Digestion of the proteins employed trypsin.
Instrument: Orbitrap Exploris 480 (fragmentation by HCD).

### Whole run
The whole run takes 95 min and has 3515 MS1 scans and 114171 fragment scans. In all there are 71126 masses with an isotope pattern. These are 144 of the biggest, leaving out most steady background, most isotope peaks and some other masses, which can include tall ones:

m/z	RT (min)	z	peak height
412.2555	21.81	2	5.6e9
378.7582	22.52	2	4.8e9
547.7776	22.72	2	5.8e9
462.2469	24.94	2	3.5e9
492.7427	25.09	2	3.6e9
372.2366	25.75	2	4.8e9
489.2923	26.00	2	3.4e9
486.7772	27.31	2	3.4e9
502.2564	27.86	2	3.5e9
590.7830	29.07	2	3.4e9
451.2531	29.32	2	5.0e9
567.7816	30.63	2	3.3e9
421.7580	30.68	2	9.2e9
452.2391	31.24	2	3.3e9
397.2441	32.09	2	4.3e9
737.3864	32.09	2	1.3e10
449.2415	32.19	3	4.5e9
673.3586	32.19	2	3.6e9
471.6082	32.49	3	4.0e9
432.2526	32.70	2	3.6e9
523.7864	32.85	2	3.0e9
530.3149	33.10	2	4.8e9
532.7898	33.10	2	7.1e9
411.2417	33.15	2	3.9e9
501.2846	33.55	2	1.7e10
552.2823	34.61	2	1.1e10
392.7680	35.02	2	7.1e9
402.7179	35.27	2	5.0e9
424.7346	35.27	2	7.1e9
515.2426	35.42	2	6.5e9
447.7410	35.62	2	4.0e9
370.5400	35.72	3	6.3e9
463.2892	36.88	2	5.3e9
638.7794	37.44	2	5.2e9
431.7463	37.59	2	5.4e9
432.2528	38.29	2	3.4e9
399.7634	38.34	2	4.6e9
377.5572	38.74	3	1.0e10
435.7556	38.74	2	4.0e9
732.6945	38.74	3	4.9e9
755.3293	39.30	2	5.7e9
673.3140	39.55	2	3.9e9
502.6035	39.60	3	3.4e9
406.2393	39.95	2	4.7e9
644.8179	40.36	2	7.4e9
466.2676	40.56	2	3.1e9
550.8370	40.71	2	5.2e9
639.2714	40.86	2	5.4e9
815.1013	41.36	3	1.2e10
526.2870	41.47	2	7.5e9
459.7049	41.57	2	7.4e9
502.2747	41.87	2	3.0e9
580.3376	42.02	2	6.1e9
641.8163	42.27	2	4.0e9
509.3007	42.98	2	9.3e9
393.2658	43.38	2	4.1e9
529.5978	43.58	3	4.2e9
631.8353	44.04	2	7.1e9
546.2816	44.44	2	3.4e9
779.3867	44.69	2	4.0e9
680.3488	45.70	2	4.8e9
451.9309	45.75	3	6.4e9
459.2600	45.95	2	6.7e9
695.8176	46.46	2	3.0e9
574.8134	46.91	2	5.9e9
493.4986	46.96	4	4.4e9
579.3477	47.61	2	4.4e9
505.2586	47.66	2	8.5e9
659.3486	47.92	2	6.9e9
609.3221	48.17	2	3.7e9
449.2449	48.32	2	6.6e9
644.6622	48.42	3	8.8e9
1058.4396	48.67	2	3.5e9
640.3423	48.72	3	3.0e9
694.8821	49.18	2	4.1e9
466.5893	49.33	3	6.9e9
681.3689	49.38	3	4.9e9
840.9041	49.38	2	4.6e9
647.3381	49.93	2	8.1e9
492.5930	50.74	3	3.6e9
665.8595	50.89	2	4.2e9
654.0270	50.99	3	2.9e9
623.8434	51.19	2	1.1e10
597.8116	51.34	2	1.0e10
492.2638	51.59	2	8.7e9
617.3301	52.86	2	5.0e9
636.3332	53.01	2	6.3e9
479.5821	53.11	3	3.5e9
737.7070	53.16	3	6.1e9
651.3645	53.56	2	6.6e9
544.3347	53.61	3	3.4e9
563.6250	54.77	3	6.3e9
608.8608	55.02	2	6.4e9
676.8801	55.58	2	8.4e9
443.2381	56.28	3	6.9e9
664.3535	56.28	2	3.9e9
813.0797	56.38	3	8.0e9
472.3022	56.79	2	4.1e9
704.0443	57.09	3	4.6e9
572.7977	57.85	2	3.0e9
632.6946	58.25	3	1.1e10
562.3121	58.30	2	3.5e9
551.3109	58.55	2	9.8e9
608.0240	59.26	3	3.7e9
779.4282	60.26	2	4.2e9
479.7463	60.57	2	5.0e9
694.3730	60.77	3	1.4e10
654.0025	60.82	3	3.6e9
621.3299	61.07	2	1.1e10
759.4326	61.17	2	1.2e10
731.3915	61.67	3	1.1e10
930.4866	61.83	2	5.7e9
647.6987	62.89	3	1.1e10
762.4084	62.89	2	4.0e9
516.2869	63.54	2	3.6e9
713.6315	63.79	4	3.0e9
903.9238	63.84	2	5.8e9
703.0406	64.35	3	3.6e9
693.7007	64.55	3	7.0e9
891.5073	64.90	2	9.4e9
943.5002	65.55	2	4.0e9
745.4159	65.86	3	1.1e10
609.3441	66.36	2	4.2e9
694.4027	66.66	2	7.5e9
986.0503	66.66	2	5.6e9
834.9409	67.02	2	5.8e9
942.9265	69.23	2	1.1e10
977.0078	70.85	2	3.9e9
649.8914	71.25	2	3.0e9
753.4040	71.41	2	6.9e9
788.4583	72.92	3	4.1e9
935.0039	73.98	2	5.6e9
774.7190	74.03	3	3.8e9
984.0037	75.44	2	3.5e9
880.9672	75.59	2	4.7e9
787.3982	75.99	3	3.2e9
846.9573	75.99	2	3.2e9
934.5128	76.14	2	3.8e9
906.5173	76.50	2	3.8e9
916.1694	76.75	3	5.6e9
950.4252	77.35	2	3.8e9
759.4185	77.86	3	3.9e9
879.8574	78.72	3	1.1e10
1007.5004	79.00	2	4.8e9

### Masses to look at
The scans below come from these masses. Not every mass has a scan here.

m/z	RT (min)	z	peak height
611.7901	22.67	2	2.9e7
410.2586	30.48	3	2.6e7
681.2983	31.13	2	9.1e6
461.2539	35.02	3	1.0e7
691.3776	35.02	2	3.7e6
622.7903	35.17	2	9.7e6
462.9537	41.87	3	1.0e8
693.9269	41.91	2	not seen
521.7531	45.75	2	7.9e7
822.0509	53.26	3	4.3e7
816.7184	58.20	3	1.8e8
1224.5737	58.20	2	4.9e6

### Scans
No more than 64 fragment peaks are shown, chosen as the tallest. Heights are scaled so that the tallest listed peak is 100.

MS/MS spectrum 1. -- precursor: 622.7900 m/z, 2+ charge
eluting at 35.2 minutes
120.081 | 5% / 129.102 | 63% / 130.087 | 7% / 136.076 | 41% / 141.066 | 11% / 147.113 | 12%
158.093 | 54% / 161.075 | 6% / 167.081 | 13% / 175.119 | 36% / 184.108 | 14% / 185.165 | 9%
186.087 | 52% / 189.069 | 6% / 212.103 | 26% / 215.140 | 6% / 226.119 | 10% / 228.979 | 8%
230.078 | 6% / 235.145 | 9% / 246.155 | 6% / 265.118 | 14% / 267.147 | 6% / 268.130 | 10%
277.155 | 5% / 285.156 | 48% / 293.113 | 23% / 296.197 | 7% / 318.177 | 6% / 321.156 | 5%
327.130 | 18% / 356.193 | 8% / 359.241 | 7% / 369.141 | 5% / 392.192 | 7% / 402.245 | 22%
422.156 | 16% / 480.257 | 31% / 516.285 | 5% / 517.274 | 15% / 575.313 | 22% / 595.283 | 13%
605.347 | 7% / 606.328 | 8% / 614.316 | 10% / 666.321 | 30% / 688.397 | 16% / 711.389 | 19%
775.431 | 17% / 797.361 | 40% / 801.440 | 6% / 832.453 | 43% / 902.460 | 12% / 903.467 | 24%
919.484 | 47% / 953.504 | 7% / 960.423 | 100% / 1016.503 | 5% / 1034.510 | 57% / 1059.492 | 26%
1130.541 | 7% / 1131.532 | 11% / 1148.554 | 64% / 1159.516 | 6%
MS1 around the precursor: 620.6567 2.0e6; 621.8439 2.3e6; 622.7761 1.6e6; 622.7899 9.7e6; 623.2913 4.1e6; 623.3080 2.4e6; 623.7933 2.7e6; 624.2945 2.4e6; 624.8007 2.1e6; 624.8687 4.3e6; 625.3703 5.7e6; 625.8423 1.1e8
Peptide: NAVYMADAYAR, firm, 99%
Peak labels: y1 175.12 | y2 246.16 | y4 480.26 | y5 595.28 | y6 666.32 | y7 797.36 | y8 960.42 | y9 1059.49 | b2 186.09 | b3 285.16 | y3-NH3 392.19 | b3-H2O 267.15 | b3-NH3 268.13 | a2 158.09 | Y immonium 136.08

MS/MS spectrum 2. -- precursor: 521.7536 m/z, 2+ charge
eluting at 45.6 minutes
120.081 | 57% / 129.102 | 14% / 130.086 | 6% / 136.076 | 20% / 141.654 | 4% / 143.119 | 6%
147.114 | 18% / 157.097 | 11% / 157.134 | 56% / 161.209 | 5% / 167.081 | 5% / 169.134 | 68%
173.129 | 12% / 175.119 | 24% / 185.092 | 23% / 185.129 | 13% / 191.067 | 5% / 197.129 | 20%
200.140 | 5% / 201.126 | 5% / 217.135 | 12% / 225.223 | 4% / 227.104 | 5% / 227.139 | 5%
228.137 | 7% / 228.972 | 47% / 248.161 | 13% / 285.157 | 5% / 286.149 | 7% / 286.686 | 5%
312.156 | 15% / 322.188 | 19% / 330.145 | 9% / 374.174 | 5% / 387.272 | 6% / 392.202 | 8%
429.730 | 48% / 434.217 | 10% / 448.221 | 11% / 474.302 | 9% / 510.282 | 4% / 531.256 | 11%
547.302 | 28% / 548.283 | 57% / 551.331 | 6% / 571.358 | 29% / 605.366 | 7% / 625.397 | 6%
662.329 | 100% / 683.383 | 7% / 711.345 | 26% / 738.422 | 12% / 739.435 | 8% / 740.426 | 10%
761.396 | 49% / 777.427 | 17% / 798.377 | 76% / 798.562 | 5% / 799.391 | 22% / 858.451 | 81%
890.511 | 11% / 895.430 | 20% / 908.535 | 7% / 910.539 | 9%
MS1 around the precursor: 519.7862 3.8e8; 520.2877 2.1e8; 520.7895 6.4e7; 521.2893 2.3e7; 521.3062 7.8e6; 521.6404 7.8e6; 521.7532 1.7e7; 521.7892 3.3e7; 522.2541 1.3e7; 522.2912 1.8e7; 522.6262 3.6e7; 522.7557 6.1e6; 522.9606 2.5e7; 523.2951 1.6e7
Peptide: FPSYPEFR, firm, 99%
Peak labels: y1 175.12 | y2 322.19 | y4 548.28 | y5 711.35 | y6 798.38 | y7 895.43 | y7 2+ 448.22 | y4-NH3 531.26 | a2 217.14 | int(PEF) 374.17 | F immonium 120.08 | Y immonium 136.08

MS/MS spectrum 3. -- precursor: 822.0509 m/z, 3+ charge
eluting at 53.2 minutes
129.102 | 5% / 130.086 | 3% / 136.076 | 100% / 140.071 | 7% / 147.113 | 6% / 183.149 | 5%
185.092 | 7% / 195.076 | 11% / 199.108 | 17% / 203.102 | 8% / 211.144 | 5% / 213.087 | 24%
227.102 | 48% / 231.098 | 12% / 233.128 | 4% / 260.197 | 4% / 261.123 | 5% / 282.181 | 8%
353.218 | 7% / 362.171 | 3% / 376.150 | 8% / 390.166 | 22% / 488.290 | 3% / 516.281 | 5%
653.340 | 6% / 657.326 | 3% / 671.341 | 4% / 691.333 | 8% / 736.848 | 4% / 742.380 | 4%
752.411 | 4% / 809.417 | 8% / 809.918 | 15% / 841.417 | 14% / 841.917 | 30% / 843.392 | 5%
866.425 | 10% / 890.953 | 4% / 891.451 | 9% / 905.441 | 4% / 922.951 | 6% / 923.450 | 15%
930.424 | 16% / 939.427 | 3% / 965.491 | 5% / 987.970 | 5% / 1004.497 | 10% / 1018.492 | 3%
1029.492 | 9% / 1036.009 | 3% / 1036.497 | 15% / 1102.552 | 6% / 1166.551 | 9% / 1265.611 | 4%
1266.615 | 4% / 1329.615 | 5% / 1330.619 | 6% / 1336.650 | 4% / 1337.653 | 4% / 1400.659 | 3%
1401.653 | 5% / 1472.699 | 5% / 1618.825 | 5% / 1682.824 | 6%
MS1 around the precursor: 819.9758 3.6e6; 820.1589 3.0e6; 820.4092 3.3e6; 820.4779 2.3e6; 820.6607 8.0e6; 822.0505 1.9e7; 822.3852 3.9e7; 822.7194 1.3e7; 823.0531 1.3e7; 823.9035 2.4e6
Peptide: ETYPEYPLAAYHVSGEYSM[+15.9949]IK, firm, 99%
Peak labels: y1 147.11 | y2 260.20 | y5 657.33 | y7 843.39 | y8 930.42 | y9 1029.49 | y10 1166.55 | y11 1329.62 | y12 1400.66 | y15 2+ 841.42 | y16 2+ 922.95 | b2 231.10 | y1-H2O 129.10 | y1-NH3 130.09 | y8-CH4SO 866.43 | y9-CH4SO 965.49 | y10-CH4SO 1102.55 | y11-CH4SO 1265.61 | y12-CH4SO 1336.65 | y15-CH4SO 2+ 809.42 | y16-CH4SO 2+ 890.95 | b2-H2O 213.09 | b3-H2O 376.15 | a2 203.10 | int(PLA) 282.18 | int(PLAA) 353.22 | int(TYP) 362.17 | int(YPE) 390.17 | int(PLAAY) 516.28 | int(PLAAYH) 653.34 | int(PEYPLA) 671.34 | Y immonium 136.08 | y15-CH4SO 2+ M+1 809.92 | y11-CH4SO M+1 1266.62 | y11 M+1 1330.62 | y12-CH4SO M+1 1337.65 | y12 M+1 1401.65

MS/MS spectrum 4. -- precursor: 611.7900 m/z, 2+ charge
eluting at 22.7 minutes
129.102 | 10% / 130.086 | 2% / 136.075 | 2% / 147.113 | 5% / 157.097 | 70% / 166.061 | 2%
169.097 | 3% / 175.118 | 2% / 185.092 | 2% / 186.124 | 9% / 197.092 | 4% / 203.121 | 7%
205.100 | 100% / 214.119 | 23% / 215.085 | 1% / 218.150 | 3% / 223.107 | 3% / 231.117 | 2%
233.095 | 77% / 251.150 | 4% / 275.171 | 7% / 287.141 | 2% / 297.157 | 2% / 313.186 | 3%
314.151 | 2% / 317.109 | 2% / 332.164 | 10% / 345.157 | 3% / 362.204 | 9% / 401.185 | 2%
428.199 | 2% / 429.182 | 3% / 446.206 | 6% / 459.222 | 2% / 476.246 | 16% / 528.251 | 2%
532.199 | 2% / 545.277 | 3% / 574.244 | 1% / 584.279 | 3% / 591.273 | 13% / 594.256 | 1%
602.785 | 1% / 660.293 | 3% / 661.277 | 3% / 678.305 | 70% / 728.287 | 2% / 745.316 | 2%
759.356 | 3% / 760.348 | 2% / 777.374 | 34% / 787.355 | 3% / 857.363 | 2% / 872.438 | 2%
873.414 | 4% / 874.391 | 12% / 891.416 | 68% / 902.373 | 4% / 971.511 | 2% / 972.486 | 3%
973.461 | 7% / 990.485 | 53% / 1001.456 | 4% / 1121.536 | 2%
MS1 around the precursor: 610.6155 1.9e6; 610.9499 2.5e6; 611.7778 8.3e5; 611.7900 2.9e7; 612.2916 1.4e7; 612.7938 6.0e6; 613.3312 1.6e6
Peptide: TMVNVSDNSGAK, firm, 99%
Peak labels: y1 147.11 | y2 218.15 | y3 275.17 | y4 362.20 | y5 476.25 | y6 591.27 | y7 678.31 | y8 777.37 | y9 891.42 | y10 990.49 | b2 233.10 | b3 332.16 | b4 446.21 | b5 545.28 | y1-H2O 129.10 | y1-NH3 130.09 | y5-NH3 459.22 | y6-NH3 574.24 | y7-H2O 660.29 | y7-NH3 661.28 | y8-H2O 759.36 | y8-NH3 760.35 | y9-H2O 873.41 | y9-NH3 874.39 | y10-NH3 973.46 | b2-H2O 215.09 | b3-H2O 314.15 | b4-H2O 428.20 | b4-NH3 429.18 | b5-NH3 528.25 | a2 205.10 | precursor-H2O 2+ 602.79 | int(VN-CO) 186.12 | int(MV-CO) 203.12 | int(VN) 214.12 | int(MV) 231.12 | int(VNV) 313.19 | int(SDN) 317.11 | int(MVN) 345.16

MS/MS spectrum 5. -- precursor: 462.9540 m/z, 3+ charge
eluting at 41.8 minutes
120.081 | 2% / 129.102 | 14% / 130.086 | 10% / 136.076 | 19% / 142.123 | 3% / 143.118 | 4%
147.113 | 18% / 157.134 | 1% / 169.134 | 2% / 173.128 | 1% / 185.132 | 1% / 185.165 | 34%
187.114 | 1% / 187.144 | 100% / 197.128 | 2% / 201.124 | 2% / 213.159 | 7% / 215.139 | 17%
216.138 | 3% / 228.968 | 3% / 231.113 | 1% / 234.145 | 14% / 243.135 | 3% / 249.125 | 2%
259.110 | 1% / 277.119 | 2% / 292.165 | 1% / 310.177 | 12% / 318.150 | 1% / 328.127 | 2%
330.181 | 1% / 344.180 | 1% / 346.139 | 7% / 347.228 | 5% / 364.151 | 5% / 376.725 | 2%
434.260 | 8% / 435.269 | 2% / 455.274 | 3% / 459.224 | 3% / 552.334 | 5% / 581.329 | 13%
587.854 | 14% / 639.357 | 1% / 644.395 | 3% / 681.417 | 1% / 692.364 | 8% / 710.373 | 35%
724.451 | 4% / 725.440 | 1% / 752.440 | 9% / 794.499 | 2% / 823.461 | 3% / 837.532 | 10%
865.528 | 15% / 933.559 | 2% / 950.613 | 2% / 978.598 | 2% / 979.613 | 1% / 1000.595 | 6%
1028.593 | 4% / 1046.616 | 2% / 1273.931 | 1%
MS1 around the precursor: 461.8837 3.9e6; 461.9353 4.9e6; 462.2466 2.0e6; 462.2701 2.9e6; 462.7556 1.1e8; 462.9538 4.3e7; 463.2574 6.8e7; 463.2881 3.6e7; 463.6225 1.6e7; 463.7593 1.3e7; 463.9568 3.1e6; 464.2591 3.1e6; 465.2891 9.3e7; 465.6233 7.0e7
Peptide: VIAGLGRPSLLYK, firm, 99%
Peak labels: y1 147.11 | y2 310.18 | y8 933.56 | y10 2+ 552.33 | y11 2+ 587.85 | y12 2+ 644.40 | b2 213.16 | y1-H2O 129.10 | y1-NH3 130.09 | y2-H2O 292.17 | a2 185.17 | Y immonium 136.08

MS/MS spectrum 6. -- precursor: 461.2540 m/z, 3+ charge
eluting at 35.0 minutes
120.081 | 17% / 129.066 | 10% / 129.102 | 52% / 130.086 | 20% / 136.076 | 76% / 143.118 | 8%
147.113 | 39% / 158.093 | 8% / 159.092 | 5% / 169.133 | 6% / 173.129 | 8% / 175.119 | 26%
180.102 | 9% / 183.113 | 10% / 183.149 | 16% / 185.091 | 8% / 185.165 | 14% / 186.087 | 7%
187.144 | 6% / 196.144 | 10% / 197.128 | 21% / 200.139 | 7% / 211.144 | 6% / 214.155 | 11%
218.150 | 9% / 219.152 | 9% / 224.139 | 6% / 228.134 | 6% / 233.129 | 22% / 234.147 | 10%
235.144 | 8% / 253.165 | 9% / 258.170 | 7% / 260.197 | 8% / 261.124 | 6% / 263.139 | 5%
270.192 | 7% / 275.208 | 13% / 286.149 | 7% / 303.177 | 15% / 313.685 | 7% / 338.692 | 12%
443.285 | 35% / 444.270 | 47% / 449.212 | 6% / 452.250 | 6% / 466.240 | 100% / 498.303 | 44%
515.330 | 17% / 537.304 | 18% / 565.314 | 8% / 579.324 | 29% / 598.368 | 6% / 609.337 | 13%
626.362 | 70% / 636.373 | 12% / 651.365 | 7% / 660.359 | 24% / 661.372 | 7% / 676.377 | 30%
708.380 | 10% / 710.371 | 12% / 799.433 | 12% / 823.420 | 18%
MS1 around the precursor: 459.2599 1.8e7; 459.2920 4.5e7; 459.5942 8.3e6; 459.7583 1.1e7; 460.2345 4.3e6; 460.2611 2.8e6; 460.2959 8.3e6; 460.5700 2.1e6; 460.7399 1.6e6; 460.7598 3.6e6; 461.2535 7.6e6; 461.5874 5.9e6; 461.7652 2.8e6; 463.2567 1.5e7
Peptide: QINAGVYVFDKK, good, 90%
Peak labels: y1 147.11 | y2 275.21 | y4 537.30 | y5 636.37 | y6 799.43 | y1-H2O 129.10 | y1-NH3 130.09 | b2-H2O 224.14 | b5-H2O 466.24 | b6-H2O 565.31 | a2 214.16 | int(AGV) 228.13 | F immonium 120.08 | Y immonium 136.08

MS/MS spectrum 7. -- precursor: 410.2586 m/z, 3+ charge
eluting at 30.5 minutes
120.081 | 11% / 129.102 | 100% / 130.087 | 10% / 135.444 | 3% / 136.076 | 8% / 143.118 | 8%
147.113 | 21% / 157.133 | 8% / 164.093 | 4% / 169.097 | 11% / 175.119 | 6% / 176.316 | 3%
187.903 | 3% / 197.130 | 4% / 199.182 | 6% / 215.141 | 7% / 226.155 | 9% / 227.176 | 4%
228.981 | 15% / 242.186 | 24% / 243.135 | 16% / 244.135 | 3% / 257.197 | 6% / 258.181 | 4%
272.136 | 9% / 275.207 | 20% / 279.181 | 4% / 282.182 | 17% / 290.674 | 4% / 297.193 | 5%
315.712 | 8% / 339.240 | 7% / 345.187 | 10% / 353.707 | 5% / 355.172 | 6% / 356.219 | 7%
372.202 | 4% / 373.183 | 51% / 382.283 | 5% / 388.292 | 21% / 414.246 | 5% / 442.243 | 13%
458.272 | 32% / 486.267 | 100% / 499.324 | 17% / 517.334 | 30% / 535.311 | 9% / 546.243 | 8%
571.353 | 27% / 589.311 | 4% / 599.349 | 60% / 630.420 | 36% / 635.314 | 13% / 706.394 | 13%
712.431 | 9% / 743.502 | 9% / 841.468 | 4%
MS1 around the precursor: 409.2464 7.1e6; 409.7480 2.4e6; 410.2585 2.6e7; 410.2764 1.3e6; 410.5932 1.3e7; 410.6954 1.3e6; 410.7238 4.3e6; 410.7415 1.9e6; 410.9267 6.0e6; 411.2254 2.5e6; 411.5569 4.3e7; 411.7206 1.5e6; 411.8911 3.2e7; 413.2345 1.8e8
Peptide: LLRESLEKLK, good, 85%
Peak labels: y1 147.11 | y3 388.29 | y4 517.33 | y5 630.42 | y5 2+ 315.71 | b2 227.18 | b5 599.35 | b6 712.43 | b7 841.47 | y1-H2O 129.10 | y1-NH3 130.09 | y2-H2O 242.19 | y4-H2O 499.32 | a2 199.18 | a5 571.35 | int(RES-H2O) 355.17 | int(RES) 373.18 | int(LRES) 486.27

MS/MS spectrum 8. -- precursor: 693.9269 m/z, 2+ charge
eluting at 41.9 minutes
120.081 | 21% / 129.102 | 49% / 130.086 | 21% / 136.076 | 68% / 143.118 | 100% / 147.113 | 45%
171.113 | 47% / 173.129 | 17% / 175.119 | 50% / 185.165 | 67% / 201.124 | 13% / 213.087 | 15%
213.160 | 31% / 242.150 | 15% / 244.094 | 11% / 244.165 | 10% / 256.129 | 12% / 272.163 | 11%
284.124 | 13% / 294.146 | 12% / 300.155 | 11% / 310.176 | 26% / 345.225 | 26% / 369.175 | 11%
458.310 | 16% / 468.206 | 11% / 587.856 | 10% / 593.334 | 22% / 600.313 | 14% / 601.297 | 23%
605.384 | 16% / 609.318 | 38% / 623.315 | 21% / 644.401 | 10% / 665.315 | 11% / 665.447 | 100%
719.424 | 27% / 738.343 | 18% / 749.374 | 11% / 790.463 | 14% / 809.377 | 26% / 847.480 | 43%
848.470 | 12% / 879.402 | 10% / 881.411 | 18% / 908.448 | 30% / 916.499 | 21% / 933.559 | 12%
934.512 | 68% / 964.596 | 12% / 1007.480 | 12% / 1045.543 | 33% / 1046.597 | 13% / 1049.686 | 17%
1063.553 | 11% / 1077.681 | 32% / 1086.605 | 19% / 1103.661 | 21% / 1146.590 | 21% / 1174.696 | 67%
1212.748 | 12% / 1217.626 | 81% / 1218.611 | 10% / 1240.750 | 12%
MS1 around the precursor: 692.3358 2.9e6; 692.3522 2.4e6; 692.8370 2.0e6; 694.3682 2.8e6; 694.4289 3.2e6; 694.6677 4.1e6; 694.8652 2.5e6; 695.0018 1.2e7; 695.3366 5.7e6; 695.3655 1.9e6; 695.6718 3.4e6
Same neutral mass as scan 5, at another charge and at about the same time. Shared peaks include scan 5's b2, y1, y2, y8, y11 2+ and y12 2+.
Peptide: VIAGLGRPSLLYK, firm, 99%
Peak labels: y1 147.11 | y2 310.18 | y8 933.56 | y10 1103.66 | y11 1174.70 | y11 2+ 587.86 | y12 2+ 644.40 | b2 213.16 | b10 964.60 | b11 1077.68 | b12 1240.75 | y1-H2O 129.10 | y1-NH3 130.09 | a2 185.17 | a11 1049.69 | a12 1212.75 | int(IAG) 242.15 | Y immonium 136.08

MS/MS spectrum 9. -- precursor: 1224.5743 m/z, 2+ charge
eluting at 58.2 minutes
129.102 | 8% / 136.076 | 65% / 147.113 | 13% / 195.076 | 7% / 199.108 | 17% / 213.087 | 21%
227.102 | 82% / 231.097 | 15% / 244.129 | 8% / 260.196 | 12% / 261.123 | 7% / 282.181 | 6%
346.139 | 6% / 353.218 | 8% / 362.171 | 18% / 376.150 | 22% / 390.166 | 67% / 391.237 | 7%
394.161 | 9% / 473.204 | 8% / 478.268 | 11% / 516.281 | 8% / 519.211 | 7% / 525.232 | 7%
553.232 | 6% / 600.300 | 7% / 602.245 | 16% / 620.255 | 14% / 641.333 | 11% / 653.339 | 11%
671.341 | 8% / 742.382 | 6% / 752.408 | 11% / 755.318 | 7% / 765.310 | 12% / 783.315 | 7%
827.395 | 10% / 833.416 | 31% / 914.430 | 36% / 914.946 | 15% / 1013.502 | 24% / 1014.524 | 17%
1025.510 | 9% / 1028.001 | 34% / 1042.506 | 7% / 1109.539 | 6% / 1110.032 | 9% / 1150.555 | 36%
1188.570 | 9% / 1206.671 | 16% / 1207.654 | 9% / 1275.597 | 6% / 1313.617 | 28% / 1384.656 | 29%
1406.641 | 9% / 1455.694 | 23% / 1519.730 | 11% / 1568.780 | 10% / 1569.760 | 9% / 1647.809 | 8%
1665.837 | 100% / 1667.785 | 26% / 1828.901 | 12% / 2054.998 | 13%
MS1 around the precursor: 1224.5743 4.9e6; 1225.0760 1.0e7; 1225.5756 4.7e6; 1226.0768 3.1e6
Compared with scan 3, this peptide measures about 16.00 Da lighter. Recurring here: that scan's b2, y1 and y2. Moved by the same mass: scan 3's y5 to 641.33, y7 to 827.40, y8 to 914.43, y9 to 1013.50, y10 to 1150.56.
Peptide: ETYPEYPLAAYHVSGEYSMIK, firm, 99%
Peak labels: y1 147.11 | y2 260.20 | y3 391.24 | y4 478.27 | y5 641.33 | y7 827.40 | y8 914.43 | y9 1013.50 | y10 1150.56 | y11 1313.62 | y12 1384.66 | y13 1455.69 | y14 1568.78 | y15 1665.84 | y15 2+ 833.42 | y16 1828.90 | y16 2+ 914.95 | y18 2055.00 | y18 2+ 1028.00 | y19 2+ 1109.54 | b2 231.10 | b3 394.16 | b5 620.26 | b6 783.32 | y1-H2O 129.10 | y15-H2O 1647.81 | b2-H2O 213.09 | b3-H2O 376.15 | b4-H2O 473.20 | b5-H2O 602.25 | b6-H2O 765.31 | int(PE-CO) 199.11 | int(PE) 227.10 | int(VSG) 244.13 | int(YP) 261.12 | int(PLA) 282.18 | int(PLAA) 353.22 | int(TYP) 362.17 | int(YPE) 390.17 | int(PLAAY) 516.28 | int(YPEY) 553.23 | int(PEYPL) 600.30 | int(PLAAYH) 653.34 | int(PEYPLA) 671.34 | Y immonium 136.08 | y19 2+ M+1 1110.03

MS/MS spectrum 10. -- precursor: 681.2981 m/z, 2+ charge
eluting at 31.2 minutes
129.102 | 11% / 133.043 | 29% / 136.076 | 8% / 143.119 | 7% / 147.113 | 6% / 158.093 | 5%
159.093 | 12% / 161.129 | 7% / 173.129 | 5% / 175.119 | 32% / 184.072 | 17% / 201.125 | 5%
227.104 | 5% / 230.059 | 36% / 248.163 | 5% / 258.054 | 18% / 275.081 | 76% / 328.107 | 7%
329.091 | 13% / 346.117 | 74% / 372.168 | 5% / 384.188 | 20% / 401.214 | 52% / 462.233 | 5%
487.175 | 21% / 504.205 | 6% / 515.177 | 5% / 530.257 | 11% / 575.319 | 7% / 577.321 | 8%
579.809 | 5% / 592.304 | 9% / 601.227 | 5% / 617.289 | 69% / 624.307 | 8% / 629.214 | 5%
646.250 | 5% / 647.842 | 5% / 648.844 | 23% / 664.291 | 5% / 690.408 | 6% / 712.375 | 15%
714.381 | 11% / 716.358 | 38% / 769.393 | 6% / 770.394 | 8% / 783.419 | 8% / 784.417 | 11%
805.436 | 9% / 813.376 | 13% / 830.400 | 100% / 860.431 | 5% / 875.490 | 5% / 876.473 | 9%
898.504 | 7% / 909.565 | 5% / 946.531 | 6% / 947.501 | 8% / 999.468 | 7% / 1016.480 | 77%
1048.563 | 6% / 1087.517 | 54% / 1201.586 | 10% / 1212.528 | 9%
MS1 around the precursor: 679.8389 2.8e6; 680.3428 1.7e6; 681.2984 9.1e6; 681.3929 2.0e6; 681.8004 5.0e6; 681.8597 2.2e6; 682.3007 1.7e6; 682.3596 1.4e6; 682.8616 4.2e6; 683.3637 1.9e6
Peptide: C[+57.0215]NAWNVSEPER, firm, 99%
Peak labels: y1 175.12 | y3 401.21 | y4 530.26 | y5 617.29 | y6 716.36 | y7 830.40 | y8 1016.48 | y9 1087.52 | b2 275.08 | b3 346.12 | y1-NH3 158.09 | y3-NH3 384.19 | y7-NH3 813.38 | b2-NH3 258.05 | b3-H2O 328.11 | b3-NH3 329.09 | b5-NH3 629.21 | a1 133.04 | int(EP) 227.10 | int(NAW) 372.17 | W immonium 159.09

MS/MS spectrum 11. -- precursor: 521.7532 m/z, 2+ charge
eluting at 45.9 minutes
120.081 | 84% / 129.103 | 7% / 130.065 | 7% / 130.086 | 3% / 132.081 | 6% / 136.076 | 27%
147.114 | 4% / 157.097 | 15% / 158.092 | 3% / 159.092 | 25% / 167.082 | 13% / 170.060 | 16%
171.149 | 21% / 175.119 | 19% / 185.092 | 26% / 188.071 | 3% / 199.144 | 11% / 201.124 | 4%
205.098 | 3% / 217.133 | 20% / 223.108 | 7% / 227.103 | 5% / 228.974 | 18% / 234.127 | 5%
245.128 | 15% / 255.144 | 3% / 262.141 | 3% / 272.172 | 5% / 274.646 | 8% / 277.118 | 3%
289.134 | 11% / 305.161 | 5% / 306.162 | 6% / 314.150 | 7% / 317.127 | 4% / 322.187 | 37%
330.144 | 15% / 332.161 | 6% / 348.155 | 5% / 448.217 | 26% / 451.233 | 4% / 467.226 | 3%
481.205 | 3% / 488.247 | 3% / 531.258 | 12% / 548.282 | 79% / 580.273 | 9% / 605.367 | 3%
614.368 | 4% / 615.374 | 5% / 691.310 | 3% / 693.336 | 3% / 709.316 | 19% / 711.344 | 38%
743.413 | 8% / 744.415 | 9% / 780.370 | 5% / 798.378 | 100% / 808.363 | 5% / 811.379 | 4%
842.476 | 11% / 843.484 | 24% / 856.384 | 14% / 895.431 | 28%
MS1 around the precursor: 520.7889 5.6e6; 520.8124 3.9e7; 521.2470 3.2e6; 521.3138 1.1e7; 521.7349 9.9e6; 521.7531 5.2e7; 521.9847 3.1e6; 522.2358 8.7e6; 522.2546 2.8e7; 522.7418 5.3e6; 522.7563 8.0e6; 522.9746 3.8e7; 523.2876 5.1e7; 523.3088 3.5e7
Same precursor as scan 2 and at about the same time. Shared peaks include scan 2's y1, y2, y4, y5, y6, y7 and y7 2+.
Peptide: FPSYPEFR, firm, 99%
Peak labels: y1 175.12 | y2 322.19 | y3 451.23 | y4 548.28 | y4 2+ 274.65 | y5 711.34 | y6 798.38 | y7 895.43 | y7 2+ 448.22 | b2 245.13 | b3 332.16 | y1-NH3 158.09 | y2-NH3 305.16 | y4-NH3 531.26 | y5-H2O 693.34 | y6-H2O 780.37 | b3-H2O 314.15 | a2 217.13 | int(PS-CO) 157.10 | int(PS-H2O) 167.08 | int(PS) 185.09 | int(PE) 227.10 | int(EF) 277.12 | int(PSY-H2O) 330.14 | int(PSY) 348.16 | F immonium 120.08 | Y immonium 136.08

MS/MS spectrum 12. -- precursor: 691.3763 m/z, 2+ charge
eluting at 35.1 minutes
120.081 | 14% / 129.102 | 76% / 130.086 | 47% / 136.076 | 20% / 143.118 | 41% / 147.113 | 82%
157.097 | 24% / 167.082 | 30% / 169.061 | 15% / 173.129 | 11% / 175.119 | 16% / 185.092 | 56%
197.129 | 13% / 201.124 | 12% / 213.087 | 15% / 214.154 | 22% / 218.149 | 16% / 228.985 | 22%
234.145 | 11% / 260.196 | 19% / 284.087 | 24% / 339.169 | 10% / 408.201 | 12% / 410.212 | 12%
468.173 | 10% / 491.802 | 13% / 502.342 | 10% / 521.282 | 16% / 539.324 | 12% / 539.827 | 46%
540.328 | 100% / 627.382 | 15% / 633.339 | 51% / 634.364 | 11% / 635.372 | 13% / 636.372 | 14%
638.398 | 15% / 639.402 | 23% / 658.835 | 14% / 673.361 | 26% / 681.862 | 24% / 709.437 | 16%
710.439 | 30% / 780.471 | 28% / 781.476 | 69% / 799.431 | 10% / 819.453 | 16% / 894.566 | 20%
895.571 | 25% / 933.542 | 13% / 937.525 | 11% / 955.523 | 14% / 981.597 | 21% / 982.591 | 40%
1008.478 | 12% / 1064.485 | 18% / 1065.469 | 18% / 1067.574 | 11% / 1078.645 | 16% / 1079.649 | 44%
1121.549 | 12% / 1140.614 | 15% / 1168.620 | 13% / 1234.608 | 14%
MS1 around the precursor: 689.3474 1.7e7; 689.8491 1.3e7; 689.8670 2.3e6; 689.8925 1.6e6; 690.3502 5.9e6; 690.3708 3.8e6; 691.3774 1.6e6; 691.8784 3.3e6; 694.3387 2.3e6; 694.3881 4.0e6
Same neutral mass as scan 6, in a different charge state and at about the same time. The peaks in common include scan 6's y1, y5 and y6.
Peptide: QINAGVYVFDKK, good, 90%
Peak labels: y1 147.11 | y5 636.37 | y6 799.43 | y8 955.52 | y10 1140.61 | y1-H2O 129.10 | y1-NH3 130.09 | y8-H2O 937.53 | b3-NH3 339.17 | a2 214.15 | F immonium 120.08 | Y immonium 136.08

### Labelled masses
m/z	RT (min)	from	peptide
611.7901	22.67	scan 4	TMVNVSDNSGAK
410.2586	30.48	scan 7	LLRESLEKLK
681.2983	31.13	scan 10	C[+57.0215]NAWNVSEPER
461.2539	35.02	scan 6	QINAGVYVFDKK
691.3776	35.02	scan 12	QINAGVYVFDKK
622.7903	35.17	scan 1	NAVYMADAYAR
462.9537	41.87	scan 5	VIAGLGRPSLLYK
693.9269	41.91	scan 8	VIAGLGRPSLLYK
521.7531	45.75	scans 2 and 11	FPSYPEFR
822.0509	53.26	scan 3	ETYPEYPLAAYHVSGEYSM[+15.9949]IK
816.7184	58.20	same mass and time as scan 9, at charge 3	ETYPEYPLAAYHVSGEYSMIK
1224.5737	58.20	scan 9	ETYPEYPLAAYHVSGEYSMIK